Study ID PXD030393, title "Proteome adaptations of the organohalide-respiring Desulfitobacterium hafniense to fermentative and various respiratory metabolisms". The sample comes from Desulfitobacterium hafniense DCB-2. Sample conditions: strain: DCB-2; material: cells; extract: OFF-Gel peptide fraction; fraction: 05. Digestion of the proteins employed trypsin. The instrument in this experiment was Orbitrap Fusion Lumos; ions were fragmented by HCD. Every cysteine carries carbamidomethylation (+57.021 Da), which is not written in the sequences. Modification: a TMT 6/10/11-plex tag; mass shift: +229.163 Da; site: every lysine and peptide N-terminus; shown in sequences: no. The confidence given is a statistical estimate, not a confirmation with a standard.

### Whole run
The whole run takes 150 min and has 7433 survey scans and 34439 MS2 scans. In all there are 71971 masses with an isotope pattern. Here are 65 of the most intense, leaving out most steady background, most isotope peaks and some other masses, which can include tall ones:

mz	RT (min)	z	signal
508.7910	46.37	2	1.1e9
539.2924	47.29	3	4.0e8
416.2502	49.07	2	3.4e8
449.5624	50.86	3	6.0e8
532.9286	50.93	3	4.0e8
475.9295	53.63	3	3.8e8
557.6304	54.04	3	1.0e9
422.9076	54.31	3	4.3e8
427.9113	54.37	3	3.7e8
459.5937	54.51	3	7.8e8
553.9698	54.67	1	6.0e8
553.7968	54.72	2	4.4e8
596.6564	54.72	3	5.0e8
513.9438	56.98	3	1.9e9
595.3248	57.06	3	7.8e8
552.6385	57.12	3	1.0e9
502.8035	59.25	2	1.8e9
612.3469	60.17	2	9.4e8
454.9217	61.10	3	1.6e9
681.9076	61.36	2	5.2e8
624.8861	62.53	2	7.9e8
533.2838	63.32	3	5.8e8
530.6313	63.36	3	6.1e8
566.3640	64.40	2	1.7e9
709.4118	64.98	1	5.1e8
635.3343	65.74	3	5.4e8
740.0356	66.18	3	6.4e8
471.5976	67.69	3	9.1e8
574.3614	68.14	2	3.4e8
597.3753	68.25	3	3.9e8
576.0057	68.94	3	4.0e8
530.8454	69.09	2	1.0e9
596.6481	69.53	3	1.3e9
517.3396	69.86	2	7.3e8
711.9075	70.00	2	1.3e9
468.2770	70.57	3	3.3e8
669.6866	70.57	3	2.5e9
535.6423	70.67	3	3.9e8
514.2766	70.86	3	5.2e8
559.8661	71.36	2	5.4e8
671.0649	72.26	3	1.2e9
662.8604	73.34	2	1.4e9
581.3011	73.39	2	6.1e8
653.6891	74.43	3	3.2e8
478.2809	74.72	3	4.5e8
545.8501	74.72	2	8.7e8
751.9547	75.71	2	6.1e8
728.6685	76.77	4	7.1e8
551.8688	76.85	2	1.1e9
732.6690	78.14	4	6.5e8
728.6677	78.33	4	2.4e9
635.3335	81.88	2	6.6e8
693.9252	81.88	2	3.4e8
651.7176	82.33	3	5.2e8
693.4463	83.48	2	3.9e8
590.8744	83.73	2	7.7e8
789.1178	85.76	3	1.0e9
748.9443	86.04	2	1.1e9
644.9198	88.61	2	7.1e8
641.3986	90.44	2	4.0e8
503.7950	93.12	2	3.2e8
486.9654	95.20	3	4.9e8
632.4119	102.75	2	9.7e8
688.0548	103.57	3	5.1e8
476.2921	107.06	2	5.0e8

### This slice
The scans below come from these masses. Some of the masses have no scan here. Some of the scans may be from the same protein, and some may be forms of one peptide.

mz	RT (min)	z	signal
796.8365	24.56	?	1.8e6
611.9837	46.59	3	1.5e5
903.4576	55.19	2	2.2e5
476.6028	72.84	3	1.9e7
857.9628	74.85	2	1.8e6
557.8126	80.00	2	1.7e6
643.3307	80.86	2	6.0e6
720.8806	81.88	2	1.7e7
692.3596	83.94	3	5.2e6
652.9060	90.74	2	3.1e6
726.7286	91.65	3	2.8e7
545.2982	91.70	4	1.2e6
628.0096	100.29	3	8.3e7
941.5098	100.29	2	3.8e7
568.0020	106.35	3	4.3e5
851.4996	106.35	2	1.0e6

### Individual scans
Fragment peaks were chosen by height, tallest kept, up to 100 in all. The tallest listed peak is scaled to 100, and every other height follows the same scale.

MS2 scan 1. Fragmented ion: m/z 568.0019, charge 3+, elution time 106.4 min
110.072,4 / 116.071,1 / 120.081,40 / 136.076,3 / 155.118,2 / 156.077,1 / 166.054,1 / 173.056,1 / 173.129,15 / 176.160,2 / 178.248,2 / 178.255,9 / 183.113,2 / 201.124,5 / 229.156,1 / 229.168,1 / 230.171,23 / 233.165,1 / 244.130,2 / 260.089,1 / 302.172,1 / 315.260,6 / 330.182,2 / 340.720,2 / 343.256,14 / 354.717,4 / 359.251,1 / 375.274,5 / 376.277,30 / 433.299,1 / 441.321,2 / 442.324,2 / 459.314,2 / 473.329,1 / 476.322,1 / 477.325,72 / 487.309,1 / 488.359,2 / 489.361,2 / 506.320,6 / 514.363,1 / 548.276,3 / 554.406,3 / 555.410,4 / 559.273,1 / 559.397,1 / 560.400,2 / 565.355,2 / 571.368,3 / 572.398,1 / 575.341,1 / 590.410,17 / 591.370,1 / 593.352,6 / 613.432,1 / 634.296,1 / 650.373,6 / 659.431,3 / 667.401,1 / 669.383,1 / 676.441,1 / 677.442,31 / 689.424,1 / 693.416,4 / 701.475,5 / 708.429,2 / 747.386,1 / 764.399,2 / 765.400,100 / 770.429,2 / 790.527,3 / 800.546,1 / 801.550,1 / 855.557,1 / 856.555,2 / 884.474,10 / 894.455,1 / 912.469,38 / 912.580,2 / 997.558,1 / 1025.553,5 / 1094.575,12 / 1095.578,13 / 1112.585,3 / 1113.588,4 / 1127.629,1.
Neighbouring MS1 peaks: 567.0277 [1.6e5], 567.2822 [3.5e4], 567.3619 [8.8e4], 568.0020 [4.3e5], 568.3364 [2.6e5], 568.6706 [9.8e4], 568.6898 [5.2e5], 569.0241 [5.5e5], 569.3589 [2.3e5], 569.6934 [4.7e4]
ID: IYSGDFLSITK
ID confidence: almost certain, 99%
Matched peaks: y1 (376.28); y2 (477.33); y3 (590.41); y4 (677.44); y5 (790.53); b1 (343.26); b2 (506.32); b3 (593.35); b4 (650.37); b5 (765.40); b6 (912.47); b7 (1025.55); b8 (1112.59); y1-NH3 (359.25); y2-H2O (459.31); y3-H2O (572.40); y4-H2O (659.43); b3-H2O (575.34); b5-H2O (747.39); b6-H2O (894.46); b8-H2O (1094.58); a1 (315.26); a3 (565.36); a6 (884.47); a7 (997.56); internal-GD (173.06); internal-LS-CO (173.13); internal-LS-H2O (183.11); internal-LS (201.12); internal-SGD (260.09); internal-SIT (302.17); immonium F (120.08); immonium Y (136.08); whole tag (230.17); b8-H2O iso1 (1095.58); b8 iso1 (1113.59)

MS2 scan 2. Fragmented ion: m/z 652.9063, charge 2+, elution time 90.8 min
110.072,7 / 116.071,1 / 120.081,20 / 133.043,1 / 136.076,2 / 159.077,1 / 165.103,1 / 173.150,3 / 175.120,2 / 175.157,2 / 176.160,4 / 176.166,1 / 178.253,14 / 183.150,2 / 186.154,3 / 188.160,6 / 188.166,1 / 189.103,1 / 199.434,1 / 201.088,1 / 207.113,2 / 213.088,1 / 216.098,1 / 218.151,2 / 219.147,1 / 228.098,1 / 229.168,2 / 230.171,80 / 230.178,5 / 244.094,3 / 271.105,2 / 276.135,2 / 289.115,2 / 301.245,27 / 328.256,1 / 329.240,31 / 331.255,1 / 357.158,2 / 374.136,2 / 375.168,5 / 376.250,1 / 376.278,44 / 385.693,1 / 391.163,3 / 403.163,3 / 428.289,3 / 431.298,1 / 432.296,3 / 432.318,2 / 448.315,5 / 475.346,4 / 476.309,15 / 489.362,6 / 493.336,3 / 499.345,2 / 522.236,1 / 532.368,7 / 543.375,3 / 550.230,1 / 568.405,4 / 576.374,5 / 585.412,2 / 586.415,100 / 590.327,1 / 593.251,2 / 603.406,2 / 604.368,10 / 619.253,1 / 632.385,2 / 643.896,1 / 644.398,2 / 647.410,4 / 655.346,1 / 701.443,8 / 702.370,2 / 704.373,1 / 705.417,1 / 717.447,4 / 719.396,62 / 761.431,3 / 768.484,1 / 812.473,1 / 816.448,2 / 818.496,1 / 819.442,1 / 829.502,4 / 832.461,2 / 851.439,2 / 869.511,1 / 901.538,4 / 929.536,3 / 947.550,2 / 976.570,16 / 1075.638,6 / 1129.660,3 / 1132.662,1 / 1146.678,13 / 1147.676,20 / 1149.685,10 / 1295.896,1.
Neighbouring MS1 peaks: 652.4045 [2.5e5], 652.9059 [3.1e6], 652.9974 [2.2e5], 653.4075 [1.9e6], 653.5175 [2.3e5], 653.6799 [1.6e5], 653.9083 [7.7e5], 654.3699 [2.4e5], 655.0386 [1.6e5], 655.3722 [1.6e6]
ID: VFQDPLK
ID confidence: almost certain, 99%
Matched peaks: y1 (376.28); y2 (489.36); y3 (586.42); y4 (701.44); y5 (829.50); y6 (976.57); b1 (329.24); b2 (476.31); b3 (604.37); b4 (719.40); b5 (816.45); b6 (929.54); y3-H2O (568.41); y5-NH3 (812.47); b4-NH3 (702.37); a1 (301.25); a2 (448.32); a3 (576.37); a6 (901.54); p-H2O 2+ (643.90); p-NH3 2+ (644.40); internal-DP (213.09); internal-QD-CO (216.10); internal-QD (244.09); internal-FQ (276.14); internal-FQD (391.16); immonium F (120.08); whole tag (230.17)

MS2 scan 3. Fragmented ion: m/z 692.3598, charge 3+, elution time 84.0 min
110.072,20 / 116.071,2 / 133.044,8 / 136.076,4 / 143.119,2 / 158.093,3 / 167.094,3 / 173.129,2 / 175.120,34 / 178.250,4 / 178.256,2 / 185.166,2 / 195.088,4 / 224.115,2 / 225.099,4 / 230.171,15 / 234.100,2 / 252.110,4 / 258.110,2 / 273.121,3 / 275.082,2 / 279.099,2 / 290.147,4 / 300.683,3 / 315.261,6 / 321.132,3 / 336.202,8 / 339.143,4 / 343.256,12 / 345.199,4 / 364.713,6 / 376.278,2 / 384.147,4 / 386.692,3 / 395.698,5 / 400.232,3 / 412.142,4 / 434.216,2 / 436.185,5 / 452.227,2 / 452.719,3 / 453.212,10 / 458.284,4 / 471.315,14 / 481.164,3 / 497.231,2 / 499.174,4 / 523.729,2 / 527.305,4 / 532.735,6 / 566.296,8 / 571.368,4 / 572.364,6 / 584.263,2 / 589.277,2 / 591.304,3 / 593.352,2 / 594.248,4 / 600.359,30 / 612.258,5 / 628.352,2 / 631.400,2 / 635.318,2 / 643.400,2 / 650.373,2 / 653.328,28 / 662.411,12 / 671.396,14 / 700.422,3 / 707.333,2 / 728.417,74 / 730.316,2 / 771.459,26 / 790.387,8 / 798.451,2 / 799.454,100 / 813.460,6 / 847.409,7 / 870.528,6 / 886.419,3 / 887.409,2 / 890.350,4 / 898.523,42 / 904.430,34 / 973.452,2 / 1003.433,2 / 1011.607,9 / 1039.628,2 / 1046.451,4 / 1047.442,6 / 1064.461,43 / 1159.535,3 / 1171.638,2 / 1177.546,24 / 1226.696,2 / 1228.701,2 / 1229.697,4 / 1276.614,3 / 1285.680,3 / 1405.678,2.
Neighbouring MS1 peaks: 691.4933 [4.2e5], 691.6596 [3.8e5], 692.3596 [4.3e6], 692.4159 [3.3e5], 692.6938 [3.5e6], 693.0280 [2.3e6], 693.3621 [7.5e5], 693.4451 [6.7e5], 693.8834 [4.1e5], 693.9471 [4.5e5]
ID: LQEAGAVLCGGHSIYDR
ID confidence: almost certain, 99%
Matched peaks: y1 (175.12); y2 (290.15); y3 (453.21); y4 (566.30); y5 (653.33); y6 (790.39); y6 2+ (395.70); y7 (847.41); y8 (904.43); y8 2+ (452.72); y9 (1064.46); y9 2+ (532.74); y10 (1177.55); y10 2+ (589.28); y11 (1276.61); b1 (343.26); b2 (471.32); b3 (600.36); b4 (671.40); b5 (728.42); b6 (799.45); b7 (898.52); b8 (1011.61); b9 (1171.64); b11 (1285.68); y1-NH3 (158.09); y2-NH3 (273.12); y3-NH3 (436.19); y5-H2O (635.32); y6-H2O 2+ (386.69); y8-H2O (886.42); y8-NH3 (887.41); y9-H2O (1046.45); y9-NH3 (1047.44); y9-H2O 2+ (523.73); y10-H2O (1159.54); a1 (315.26); a3 (572.36); a4 (643.40); a5 (700.42); a6 (771.46); a7 (870.53); internal-GH-CO (167.09); internal-GH (195.09); internal-HS (225.10); internal-GGH (252.11); internal-QE (258.11); internal-CGG (275.08); internal-YD (279.10); internal-GGHS (339.14); internal-CGGH (412.14); immonium H (110.07); immonium C(cam) (133.04); immonium Y (136.08); whole tag (230.17)

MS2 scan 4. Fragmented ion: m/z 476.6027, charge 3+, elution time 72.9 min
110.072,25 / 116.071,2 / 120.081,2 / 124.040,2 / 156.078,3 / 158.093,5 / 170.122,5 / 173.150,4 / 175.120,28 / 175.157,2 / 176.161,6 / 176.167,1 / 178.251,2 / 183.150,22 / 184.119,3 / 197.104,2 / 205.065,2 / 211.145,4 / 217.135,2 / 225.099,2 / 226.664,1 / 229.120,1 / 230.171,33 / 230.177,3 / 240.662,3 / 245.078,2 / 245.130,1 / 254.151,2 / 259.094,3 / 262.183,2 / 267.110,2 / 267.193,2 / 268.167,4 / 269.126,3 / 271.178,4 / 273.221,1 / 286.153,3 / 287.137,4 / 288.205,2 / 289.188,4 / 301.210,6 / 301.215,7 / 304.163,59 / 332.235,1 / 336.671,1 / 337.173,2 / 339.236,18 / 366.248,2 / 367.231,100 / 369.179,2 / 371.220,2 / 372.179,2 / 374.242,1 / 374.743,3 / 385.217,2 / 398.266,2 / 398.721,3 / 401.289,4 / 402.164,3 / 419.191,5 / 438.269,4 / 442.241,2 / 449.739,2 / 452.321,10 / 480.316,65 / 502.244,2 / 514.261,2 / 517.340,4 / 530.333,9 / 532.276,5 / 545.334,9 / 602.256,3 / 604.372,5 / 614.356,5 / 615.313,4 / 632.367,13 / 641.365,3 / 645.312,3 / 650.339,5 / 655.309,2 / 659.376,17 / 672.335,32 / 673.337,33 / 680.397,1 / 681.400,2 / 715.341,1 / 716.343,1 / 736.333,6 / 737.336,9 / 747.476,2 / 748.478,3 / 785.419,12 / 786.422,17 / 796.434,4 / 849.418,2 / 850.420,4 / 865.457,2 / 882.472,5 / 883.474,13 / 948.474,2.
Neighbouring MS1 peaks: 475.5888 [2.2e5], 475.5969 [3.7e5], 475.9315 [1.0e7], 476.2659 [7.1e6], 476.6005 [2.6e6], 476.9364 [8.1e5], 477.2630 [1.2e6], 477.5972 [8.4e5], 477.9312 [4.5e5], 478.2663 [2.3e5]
ID: APFSHEELIR
ID confidence: almost certain, 99%
Matched peaks: y1 (175.12); y2 (288.21); y3 (401.29); y4 (530.33); y5 (659.38); y6 (796.43); y6 2+ (398.72); y7 (883.47); y7 2+ (442.24); b1 (301.21); b2 (398.27); b3 (545.33); b4 (632.37); b5 2+ (385.22); b6 2+ (449.74); b7 2+ (514.26); y1-NH3 (158.09); y2-NH3 (271.18); y5-H2O (641.37); y7-H2O (865.46); b4-H2O (614.36); a3 (517.34); a4 (604.37); internal-EEL (372.18); immonium H (110.07); immonium F (120.08); whole tag (230.17)
Another precursor seems to contribute: HIPLGM[+15.9949]LDER (3+, m/z 475.93): y2 (304.16); y3 (419.19); b2 (480.32); y4 (532.28); y6 (736.33); b5 (747.48); y7 (849.42)

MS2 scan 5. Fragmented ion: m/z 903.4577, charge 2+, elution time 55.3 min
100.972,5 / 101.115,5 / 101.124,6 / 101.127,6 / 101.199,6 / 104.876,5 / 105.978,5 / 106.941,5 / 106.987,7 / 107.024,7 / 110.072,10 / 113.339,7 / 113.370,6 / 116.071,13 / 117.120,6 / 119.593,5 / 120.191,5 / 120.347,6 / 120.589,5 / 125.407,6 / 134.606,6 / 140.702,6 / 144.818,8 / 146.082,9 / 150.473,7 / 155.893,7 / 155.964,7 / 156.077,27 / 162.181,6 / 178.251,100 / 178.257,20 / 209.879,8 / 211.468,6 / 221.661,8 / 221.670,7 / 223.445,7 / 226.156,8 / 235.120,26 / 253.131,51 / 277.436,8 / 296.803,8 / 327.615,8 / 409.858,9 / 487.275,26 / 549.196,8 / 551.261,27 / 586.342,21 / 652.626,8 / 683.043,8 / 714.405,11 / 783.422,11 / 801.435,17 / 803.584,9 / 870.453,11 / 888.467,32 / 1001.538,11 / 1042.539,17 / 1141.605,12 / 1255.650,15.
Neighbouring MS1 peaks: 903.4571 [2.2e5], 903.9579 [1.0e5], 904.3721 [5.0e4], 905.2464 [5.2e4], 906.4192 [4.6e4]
ID: QEVQSSPGVNPGGSPH
ID confidence: almost certain, 99%
Matched peaks: y1 (156.08); y2 (253.13); y6 (551.26); b2 (487.28); b3 (586.34); b4 (714.41); b5 (801.44); b6 (888.47); b8 (1042.54); b9 (1141.61); b10 (1255.65); y2-H2O (235.12); b5-H2O (783.42); b6-H2O (870.45); immonium H (110.07)

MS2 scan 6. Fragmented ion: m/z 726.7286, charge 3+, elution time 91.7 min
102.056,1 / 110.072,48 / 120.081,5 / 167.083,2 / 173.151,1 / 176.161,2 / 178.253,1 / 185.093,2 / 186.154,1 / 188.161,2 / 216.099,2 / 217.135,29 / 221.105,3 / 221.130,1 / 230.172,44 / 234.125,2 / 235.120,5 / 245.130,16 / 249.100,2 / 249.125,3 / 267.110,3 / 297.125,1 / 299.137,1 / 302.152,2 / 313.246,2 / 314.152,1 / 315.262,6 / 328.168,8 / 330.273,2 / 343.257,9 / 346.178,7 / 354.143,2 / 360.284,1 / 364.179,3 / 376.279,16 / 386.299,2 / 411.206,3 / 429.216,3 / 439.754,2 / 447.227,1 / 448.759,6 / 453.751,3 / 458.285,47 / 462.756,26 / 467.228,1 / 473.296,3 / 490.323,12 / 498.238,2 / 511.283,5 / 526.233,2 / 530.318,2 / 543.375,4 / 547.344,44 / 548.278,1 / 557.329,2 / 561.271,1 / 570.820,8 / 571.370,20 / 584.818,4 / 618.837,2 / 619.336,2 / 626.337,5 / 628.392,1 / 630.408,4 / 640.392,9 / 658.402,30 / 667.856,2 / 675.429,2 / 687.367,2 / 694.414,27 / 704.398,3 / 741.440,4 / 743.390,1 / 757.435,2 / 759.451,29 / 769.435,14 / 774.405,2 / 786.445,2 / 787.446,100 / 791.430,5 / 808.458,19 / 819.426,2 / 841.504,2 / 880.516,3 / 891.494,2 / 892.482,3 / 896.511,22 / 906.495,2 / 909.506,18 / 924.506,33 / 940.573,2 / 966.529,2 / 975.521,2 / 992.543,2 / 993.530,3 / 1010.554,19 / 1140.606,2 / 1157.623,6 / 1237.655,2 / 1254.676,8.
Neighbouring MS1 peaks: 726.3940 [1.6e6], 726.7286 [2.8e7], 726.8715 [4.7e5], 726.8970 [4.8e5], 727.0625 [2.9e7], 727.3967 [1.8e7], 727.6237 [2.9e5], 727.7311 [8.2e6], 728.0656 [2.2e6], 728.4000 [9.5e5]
ID: IDISEHPFTTNFGNK
ID confidence: almost certain, 99%
Matched peaks: y1 (376.28); y2 (490.32); y3 (547.34); y4 (694.41); y5 (808.46); y6 (909.51); y7 (1010.55); y8 (1157.62); y9 (1254.68); b1 (343.26); b2 (458.29); b3 (571.37); b4 (658.40); b5 (787.45); b6 (924.51); b6 2+ (462.76); b7 2+ (511.28); b8 2+ (584.82); y2-NH3 (473.30); y3-NH3 (530.32); y5-NH3 (791.43); y6-H2O (891.49); y6-NH3 (892.48); y7-H2O (992.54); y7-NH3 (993.53); y8-NH3 (1140.61); y9-NH3 (1237.66); y9-H2O 2+ (618.84); y10-H2O 2+ (687.37); b4-H2O (640.39); b5-H2O (769.44); b6-H2O (906.50); b6-H2O 2+ (453.75); b9-H2O 2+ (626.34); a1 (315.26); a3 (543.38); a4 (630.41); a5 (759.45); a6 (896.51); internal-TN (216.10); internal-PF-CO (217.14); internal-FT-CO (221.13); internal-HP (235.12); internal-PF (245.13); internal-EH-H2O (249.10); internal-FT (249.13); internal-EH (267.11); internal-PFT-H2O (328.17); internal-PFT (346.18); internal-SEH (354.14); internal-PFTT (447.23); internal-ISEH (467.23); internal-PFTTN (561.27); immonium E (102.06); immonium H (110.07); immonium F (120.08); whole tag (230.17); y9-H2O 2+ iso1 (619.34)

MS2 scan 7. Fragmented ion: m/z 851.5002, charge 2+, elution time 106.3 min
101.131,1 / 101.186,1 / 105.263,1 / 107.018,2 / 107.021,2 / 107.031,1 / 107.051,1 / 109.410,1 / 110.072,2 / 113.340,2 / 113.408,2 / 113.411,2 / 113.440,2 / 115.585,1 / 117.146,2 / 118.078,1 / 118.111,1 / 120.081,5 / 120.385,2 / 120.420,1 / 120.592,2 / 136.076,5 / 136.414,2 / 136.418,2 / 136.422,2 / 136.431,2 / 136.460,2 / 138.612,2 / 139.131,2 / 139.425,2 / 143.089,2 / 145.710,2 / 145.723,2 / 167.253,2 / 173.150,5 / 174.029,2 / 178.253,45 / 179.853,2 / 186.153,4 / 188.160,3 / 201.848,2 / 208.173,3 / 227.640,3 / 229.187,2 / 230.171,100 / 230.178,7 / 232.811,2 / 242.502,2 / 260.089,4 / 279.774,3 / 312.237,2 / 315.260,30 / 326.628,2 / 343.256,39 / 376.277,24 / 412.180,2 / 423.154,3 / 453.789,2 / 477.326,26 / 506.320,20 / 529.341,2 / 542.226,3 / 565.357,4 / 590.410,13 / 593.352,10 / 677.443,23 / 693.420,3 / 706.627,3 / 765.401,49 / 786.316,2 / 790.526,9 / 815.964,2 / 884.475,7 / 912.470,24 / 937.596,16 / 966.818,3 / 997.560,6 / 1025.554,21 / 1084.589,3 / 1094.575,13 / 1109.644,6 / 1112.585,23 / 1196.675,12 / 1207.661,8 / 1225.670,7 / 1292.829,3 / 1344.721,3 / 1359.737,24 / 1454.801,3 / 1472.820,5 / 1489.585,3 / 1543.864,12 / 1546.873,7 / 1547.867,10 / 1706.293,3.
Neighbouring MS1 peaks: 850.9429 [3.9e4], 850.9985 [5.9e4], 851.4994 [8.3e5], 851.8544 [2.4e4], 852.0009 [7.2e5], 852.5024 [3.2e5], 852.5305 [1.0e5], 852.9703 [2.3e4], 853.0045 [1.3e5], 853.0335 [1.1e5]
Same neutral mass as scan 1, at another charge and at about the same time. The peaks in common include that scan's b6, b7, b8, y1, y2, y3, y4 and y5.
ID: IYSGDFLSITK
ID confidence: almost certain, 99%
Matched peaks: y1 (376.28); y2 (477.33); y3 (590.41); y4 (677.44); y5 (790.53); y6 (937.60); y8 (1109.64); y9 (1196.68); y10 (1359.74); b1 (343.26); b2 (506.32); b3 (593.35); b5 (765.40); b6 (912.47); b7 (1025.55); b8 (1112.59); b9 (1225.67); b8-H2O (1094.58); b9-H2O (1207.66); a1 (315.26); a3 (565.36); a6 (884.48); a7 (997.56); a8 (1084.59); internal-SGD (260.09); internal-YSGD (423.15); immonium F (120.08); immonium Y (136.08); whole tag (230.17)

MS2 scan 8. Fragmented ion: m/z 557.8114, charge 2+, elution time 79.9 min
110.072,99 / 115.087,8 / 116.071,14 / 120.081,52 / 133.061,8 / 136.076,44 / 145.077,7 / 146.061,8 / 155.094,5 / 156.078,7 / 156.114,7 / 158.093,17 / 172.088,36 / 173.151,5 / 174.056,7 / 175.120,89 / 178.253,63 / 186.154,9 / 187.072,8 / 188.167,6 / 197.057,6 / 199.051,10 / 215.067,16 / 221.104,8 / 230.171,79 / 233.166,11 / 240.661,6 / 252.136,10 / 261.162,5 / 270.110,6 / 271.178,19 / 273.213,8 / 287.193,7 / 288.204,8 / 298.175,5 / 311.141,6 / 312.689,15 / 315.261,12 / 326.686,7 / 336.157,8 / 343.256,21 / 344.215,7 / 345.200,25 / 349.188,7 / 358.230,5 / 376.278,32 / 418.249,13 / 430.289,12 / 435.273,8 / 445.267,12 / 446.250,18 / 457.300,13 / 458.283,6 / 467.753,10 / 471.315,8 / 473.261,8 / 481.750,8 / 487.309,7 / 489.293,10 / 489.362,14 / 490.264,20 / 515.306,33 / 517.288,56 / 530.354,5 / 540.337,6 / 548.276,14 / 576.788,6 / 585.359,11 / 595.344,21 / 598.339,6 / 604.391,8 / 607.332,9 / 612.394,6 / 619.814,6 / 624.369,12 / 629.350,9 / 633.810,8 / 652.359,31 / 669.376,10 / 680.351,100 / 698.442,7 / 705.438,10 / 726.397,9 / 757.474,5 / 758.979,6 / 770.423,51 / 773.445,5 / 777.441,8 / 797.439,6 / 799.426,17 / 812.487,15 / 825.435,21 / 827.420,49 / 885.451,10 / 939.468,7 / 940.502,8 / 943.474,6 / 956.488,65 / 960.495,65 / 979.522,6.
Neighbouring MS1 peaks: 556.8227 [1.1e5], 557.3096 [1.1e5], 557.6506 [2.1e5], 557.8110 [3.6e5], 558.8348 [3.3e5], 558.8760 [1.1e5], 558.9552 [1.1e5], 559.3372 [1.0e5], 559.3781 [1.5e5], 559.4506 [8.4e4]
ID: DTAYFLR
ID confidence: almost certain, 99%
Matched peaks: y1 (175.12); y2 (288.20); y3 (435.27); y4 (598.34); y5 (669.38); y6 (770.42); b1 (345.20); b2 (446.25); b3 (517.29); b4 (680.35); b5 (827.42); b6 (940.50); y1-NH3 (158.09); y2-NH3 (271.18); y5-NH3 (652.36); a2 (418.25); a3 (489.29); a5 (799.43); internal-TAY (336.16); immonium F (120.08); immonium Y (136.08); whole tag (230.17)

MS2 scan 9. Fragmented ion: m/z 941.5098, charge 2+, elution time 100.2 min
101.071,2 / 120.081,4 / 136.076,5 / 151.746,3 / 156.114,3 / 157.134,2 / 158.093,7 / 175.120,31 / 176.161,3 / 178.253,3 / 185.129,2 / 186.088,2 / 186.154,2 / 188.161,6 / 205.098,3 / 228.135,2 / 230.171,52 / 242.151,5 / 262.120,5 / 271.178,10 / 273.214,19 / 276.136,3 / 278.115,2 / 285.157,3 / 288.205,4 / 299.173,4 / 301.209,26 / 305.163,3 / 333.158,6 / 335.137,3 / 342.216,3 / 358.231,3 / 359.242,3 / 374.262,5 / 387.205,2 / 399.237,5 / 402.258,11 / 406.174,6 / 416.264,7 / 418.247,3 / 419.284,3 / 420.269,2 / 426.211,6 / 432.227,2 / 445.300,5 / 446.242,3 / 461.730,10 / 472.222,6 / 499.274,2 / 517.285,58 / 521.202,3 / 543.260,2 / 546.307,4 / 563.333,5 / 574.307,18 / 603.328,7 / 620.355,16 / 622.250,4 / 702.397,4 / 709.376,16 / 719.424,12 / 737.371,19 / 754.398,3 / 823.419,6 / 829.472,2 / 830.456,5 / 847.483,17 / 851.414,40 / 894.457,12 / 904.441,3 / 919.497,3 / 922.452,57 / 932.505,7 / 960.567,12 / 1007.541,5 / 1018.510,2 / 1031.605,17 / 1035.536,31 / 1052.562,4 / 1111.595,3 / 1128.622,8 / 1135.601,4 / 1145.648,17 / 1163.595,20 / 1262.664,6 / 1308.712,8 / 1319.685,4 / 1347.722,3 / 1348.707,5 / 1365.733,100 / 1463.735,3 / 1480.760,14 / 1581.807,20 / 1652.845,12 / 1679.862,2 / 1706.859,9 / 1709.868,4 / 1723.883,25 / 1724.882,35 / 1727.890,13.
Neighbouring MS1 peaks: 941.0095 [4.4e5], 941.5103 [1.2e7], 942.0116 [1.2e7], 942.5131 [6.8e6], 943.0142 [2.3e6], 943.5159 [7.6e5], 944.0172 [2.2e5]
ID: ATDGYNAIQVGFGALR
ID confidence: almost certain, 99%
Matched peaks: y1 (175.12); y2 (288.21); y3 (359.24); y4 (416.26); y5 (563.33); y6 (620.36); y7 (719.42); y8 (847.48); y9 (960.57); y10 (1031.61); y11 (1145.65); y12 (1308.71); y13 (1365.73); y14 (1480.76); y15 (1581.81); b1 (301.21); b2 (402.26); b3 (517.29); b4 (574.31); b5 (737.37); b6 (851.41); b7 (922.45); b8 (1035.54); b9 (1163.60); b10 (1262.66); b11 (1319.69); y1-NH3 (158.09); y2-NH3 (271.18); y3-NH3 (342.22); y4-NH3 (399.24); y5-NH3 (546.31); y6-NH3 (603.33); y7-NH3 (702.40); y8-NH3 (830.46); y11-NH3 (1128.62); y13-NH3 (1348.71); y14-NH3 (1463.74); b3-H2O (499.27); b7-H2O (904.44); b8-NH3 (1018.51); a1 (273.21); a2 (374.26); a5 (709.38); a6 (823.42); a7 (894.46); a8 (1007.54); a9 (1135.60); p-H2O 2+ (932.51); internal-AI-CO (157.13); internal-AI (185.13); internal-NA (186.09); internal-GF (205.10); internal-QV (228.14); internal-IQ (242.15); internal-GFG (262.12); internal-FGA (276.14); internal-YN (278.12); internal-QVG (285.16); internal-NAI (299.17); internal-GFGA (333.16); internal-GYN (335.14); internal-GYNA (406.17); internal-QVGF (432.23); immonium Q (101.07); immonium F (120.08); immonium Y (136.08); whole tag (230.17)

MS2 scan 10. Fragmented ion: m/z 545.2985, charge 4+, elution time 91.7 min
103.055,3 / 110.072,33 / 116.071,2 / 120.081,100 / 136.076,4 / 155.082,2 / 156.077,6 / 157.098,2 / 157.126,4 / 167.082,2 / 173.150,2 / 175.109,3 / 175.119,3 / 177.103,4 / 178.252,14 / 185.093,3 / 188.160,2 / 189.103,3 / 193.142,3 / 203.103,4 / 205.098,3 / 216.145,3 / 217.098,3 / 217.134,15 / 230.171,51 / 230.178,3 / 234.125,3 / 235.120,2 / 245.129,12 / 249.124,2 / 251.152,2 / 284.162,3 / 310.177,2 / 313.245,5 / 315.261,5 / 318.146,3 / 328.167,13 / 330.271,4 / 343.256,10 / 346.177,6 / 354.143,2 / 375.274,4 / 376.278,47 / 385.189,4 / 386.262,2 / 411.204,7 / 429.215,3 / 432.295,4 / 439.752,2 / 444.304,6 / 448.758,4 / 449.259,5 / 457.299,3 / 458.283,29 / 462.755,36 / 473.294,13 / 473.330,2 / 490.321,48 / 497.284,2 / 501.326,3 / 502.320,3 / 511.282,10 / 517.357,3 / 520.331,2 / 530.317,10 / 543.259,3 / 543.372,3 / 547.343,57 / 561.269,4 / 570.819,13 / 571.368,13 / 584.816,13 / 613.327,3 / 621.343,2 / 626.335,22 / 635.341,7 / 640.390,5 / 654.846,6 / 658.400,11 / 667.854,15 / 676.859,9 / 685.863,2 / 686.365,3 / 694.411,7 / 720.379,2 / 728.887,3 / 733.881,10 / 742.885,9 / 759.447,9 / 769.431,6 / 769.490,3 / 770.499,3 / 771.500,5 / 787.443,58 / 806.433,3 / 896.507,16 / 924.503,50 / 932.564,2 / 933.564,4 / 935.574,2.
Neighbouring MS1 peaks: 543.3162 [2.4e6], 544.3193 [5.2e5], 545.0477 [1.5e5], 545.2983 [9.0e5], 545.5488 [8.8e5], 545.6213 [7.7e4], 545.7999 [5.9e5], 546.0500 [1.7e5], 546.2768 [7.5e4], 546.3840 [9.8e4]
Same neutral mass as scan 6, at another charge and at about the same time. The peaks in common include that scan's b6, b6 2+, b7 2+, b8 2+, y1, y2, y3 and y4.
ID: IDISEHPFTTNFGNK
ID confidence: almost certain, 99%
Matched peaks: y1 (376.28); y2 (490.32); y3 (547.34); y4 (694.41); b1 (343.26); b2 (458.28); b3 (571.37); b4 (658.40); b5 (787.44); b6 (924.50); b6 2+ (462.76); b7 2+ (511.28); b8 2+ (584.82); b9 2+ (635.34); b10 2+ (685.86); b11 2+ (742.89); y2-NH3 (473.29); y3-NH3 (530.32); b4-H2O (640.39); b5-H2O (769.43); b9-H2O 2+ (626.34); b10-H2O 2+ (676.86); b11-H2O 2+ (733.88); a1 (315.26); a3 (543.37); a5 (759.45); a6 (896.51); internal-TT-CO (175.11); internal-FG-CO (177.10); internal-TT-H2O (185.09); internal-TT (203.10); internal-FG (205.10); internal-PF-CO (217.13); internal-HP (235.12); internal-PF (245.13); internal-FT (249.12); internal-PFT-H2O (328.17); internal-PFT (346.18); internal-SEH (354.14); internal-PFTTN (561.27); immonium H (110.07); immonium F (120.08); whole tag (230.17); b10 2+ iso1 (686.37)

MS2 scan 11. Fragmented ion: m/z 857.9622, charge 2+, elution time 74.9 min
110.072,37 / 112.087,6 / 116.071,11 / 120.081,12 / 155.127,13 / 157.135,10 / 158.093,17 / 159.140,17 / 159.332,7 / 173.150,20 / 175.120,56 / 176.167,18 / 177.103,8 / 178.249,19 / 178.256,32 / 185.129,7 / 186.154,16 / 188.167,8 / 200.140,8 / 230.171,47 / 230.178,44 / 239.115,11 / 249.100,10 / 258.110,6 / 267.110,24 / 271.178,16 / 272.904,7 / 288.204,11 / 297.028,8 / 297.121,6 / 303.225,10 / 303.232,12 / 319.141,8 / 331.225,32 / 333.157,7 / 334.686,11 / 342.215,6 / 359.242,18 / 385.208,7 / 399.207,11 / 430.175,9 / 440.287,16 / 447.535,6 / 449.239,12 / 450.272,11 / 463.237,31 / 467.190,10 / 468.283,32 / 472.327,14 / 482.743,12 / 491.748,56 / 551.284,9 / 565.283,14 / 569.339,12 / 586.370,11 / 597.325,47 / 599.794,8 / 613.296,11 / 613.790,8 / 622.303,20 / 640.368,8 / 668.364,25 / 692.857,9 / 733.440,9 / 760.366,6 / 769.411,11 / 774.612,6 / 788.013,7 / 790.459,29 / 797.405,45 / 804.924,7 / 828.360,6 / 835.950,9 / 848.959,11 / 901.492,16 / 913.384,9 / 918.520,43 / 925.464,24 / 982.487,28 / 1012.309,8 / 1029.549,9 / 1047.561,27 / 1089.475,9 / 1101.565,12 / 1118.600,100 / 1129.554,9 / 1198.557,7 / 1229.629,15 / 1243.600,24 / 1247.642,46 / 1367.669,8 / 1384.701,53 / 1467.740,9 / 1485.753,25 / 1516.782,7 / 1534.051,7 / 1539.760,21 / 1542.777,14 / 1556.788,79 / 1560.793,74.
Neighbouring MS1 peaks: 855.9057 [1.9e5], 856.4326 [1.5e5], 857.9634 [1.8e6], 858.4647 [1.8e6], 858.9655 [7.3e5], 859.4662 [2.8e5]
ID: THEAEQGFNLALR
ID confidence: almost certain, 99%
Matched peaks: y1 (175.12); y2 (288.20); y3 (359.24); y4 (472.33); y5 (586.37); y6 (733.44); y7 (790.46); y8 (918.52); y9 (1047.56); y10 (1118.60); y11 (1247.64); y12 (1384.70); y12 2+ (692.86); b2 (468.28); b3 (597.33); b4 (668.36); b5 (797.41); b6 (925.46); b6 2+ (463.24); b7 (982.49); b7 2+ (491.75); b8 (1129.55); b8 2+ (565.28); b9 (1243.60); b9 2+ (622.30); y1-NH3 (158.09); y2-NH3 (271.18); y3-NH3 (342.22); y5-NH3 (569.34); y8-NH3 (901.49); y9-H2O (1029.55); y10-NH3 (1101.57); y11-H2O (1229.63); y12-NH3 (1367.67); b2-H2O (450.27); b7-H2O 2+ (482.74); b9-H2O 2+ (613.30); b9-NH3 2+ (613.79); a1 (303.23); a2 (440.29); a4 (640.37); a5 (769.41); p-H2O 2+ (848.96); internal-LA-CO (157.14); internal-LA (185.13); internal-HE-CO (239.12); internal-HE-H2O (249.10); internal-EQ (258.11); internal-HE (267.11); internal-GFN (319.14); internal-QGF (333.16); internal-HEAE (467.19); immonium H (110.07); immonium R-NH3 (112.09); immonium F (120.08); whole tag (230.17)

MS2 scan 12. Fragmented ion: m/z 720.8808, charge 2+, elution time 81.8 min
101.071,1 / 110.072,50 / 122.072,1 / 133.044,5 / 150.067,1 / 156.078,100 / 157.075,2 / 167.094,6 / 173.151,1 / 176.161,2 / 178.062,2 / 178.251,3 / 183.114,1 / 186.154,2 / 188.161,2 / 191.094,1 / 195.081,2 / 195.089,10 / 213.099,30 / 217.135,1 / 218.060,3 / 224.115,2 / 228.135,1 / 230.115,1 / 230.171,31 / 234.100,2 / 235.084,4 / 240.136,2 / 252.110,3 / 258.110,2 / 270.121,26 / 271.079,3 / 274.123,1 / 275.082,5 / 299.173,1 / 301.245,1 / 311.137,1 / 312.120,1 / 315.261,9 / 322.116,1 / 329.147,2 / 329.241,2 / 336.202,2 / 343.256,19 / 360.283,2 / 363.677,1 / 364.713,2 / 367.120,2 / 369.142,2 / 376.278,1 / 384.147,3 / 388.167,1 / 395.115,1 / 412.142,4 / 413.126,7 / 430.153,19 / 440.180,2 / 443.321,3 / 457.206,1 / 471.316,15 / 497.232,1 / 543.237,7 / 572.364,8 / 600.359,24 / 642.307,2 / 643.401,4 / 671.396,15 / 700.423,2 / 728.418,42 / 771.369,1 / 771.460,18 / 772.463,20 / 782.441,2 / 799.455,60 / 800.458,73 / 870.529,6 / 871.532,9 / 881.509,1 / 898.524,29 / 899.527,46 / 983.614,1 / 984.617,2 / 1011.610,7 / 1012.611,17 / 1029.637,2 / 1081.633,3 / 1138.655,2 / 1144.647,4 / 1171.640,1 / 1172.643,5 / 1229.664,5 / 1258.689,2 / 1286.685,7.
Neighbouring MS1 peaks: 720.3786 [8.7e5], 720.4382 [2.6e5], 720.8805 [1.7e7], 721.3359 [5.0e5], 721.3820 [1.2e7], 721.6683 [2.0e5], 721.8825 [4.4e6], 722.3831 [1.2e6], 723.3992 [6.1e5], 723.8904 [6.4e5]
Compared with scan 3, this peptide measures about 634.31 Da lighter. The peaks in common include that scan's b2, b3, b4, b5, b6, b7, b8 and b9. Shifted by that mass: that scan's y6 to 156.08 (y1 here), y7 to 213.10 (y2 here), y8 to 270.12 (y3 here), y9 to 430.15 (y4 here), y10 to 543.24 (y5 here).
ID: LQEAGAVLCGGH
ID confidence: almost certain, 99%
Matched peaks: y1 (156.08); y2 (213.10); y3 (270.12); y4 (430.15); y5 (543.24); y6 (642.31); b1 (343.26); b2 (471.32); b3 (600.36); b4 (671.40); b5 (728.42); b6 (799.46); b7 (898.52); b8 (1011.61); b9 (1171.64); y2-H2O (195.09); y3-H2O (252.11); y4-H2O (412.14); a1 (315.26); a2 (443.32); a3 (572.36); a4 (643.40); a5 (700.42); a6 (771.46); a7 (870.53); a8 (983.61); internal-CG (218.06); internal-GAV (228.14); internal-QE-CO (230.12); internal-QE (258.11); internal-LC (274.12); internal-CGG (275.08); internal-AGAV (299.17); internal-QEA-H2O (311.14); internal-QEA (329.15); internal-LCGG (388.17); immonium Q (101.07); immonium H (110.07); immonium C(cam) (133.04); whole tag (230.17)

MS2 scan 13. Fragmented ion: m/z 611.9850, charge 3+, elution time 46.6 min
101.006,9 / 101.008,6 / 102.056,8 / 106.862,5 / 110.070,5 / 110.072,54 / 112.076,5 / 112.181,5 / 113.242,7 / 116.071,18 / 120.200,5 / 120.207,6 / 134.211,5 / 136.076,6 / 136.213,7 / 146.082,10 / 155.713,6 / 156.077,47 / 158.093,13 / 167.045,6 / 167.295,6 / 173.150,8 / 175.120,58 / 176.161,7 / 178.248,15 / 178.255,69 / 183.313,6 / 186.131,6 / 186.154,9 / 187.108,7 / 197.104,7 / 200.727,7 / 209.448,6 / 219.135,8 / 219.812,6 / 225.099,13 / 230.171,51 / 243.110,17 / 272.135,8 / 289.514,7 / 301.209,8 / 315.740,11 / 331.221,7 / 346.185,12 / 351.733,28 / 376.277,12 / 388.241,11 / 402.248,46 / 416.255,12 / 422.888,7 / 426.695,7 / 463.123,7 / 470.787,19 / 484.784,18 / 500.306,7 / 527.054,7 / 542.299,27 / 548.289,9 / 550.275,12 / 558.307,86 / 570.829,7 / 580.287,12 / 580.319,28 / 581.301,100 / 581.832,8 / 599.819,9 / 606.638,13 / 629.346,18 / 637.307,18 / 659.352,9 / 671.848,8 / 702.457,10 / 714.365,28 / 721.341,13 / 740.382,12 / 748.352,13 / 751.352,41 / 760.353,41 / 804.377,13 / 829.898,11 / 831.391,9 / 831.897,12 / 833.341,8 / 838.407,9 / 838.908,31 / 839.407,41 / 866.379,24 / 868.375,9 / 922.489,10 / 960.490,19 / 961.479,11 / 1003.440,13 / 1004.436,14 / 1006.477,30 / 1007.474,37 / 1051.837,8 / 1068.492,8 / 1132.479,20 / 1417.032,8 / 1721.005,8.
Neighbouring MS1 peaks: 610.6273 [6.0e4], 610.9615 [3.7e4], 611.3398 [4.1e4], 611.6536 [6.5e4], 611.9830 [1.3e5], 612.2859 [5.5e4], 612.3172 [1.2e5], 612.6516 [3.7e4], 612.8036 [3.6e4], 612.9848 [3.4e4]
ID: KDEHN[+0.9840]NSGFGGGR
ID confidence: almost certain, 99%
Matched peaks: y1 (175.12); y4 (346.19); y6 (550.28); y7 (637.31); y8 (751.35); y9 (866.38); y10 (1003.44); y11 (1132.48); b2 (702.46); b2 2+ (351.73); b3 2+ (416.26); b4 2+ (484.78); b5 2+ (542.30); y1-NH3 (158.09); y3-NH3 (272.14); immonium E (102.06); immonium H (110.07); whole tag (230.17); y10 iso1 (1004.44)

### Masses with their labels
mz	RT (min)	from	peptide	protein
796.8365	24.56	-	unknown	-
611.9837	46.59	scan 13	KDEHN[+0.9840]NSGFGGGR	TPM domain-containing protein (B8G039)
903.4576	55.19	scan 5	QEVQSSPGVNPGGSPH	TPM domain-containing protein (B8G039)
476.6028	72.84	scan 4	APFSHEELIR	Reductive dehalogenase (B8FVZ1)
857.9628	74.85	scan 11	THEAEQGFNLALR	Reductive dehalogenase (B8FVZ1)
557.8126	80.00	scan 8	DTAYFLR	Reductive dehalogenase (B8FVZ1)
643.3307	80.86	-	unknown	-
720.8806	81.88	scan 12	LQEAGAVLCGGH	selD
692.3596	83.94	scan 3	LQEAGAVLCGGHSIYDR	selD
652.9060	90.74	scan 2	VFQDPLK	ABC transporter related (B8FWQ4)
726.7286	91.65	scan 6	IDISEHPFTTNFGNK	Metal-dependent carboxypeptidase (B8FXJ3)
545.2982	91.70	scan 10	IDISEHPFTTNFGNK	Metal-dependent carboxypeptidase (B8FXJ3)
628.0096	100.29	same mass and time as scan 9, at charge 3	ATDGYNAIQVGFGALR	rplC
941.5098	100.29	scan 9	ATDGYNAIQVGFGALR	rplC
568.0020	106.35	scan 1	IYSGDFLSITK	Metal-dependent carboxypeptidase (B8FXJ3)
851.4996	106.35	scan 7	IYSGDFLSITK	Metal-dependent carboxypeptidase (B8FXJ3)

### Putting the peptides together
- Scans 1, 6, 7 and 10: 2 peptides of Metal-dependent carboxypeptidase (Dhaf_2889, B8FXJ3). These scans cover residues 231-245 and 446-456 of its 502 residues.
- Scans 3 and 12: 2 peptides of Selenide, water dikinase (selD, B8FWU2). These scans cover residues 123-139 of its 340 residues.
- Scans 4, 8 and 11: 3 peptides of Reductive dehalogenase (Dhaf_0713, B8FVZ1). These scans cover residues 100-112, 174-180 and 199-208 of its 458 residues.
- Scans 5 and 13: 2 peptides of TPM domain-containing protein (Dhaf_3077, B8G039). These scans cover residues 162-177 and 260-272 of its 296 residues.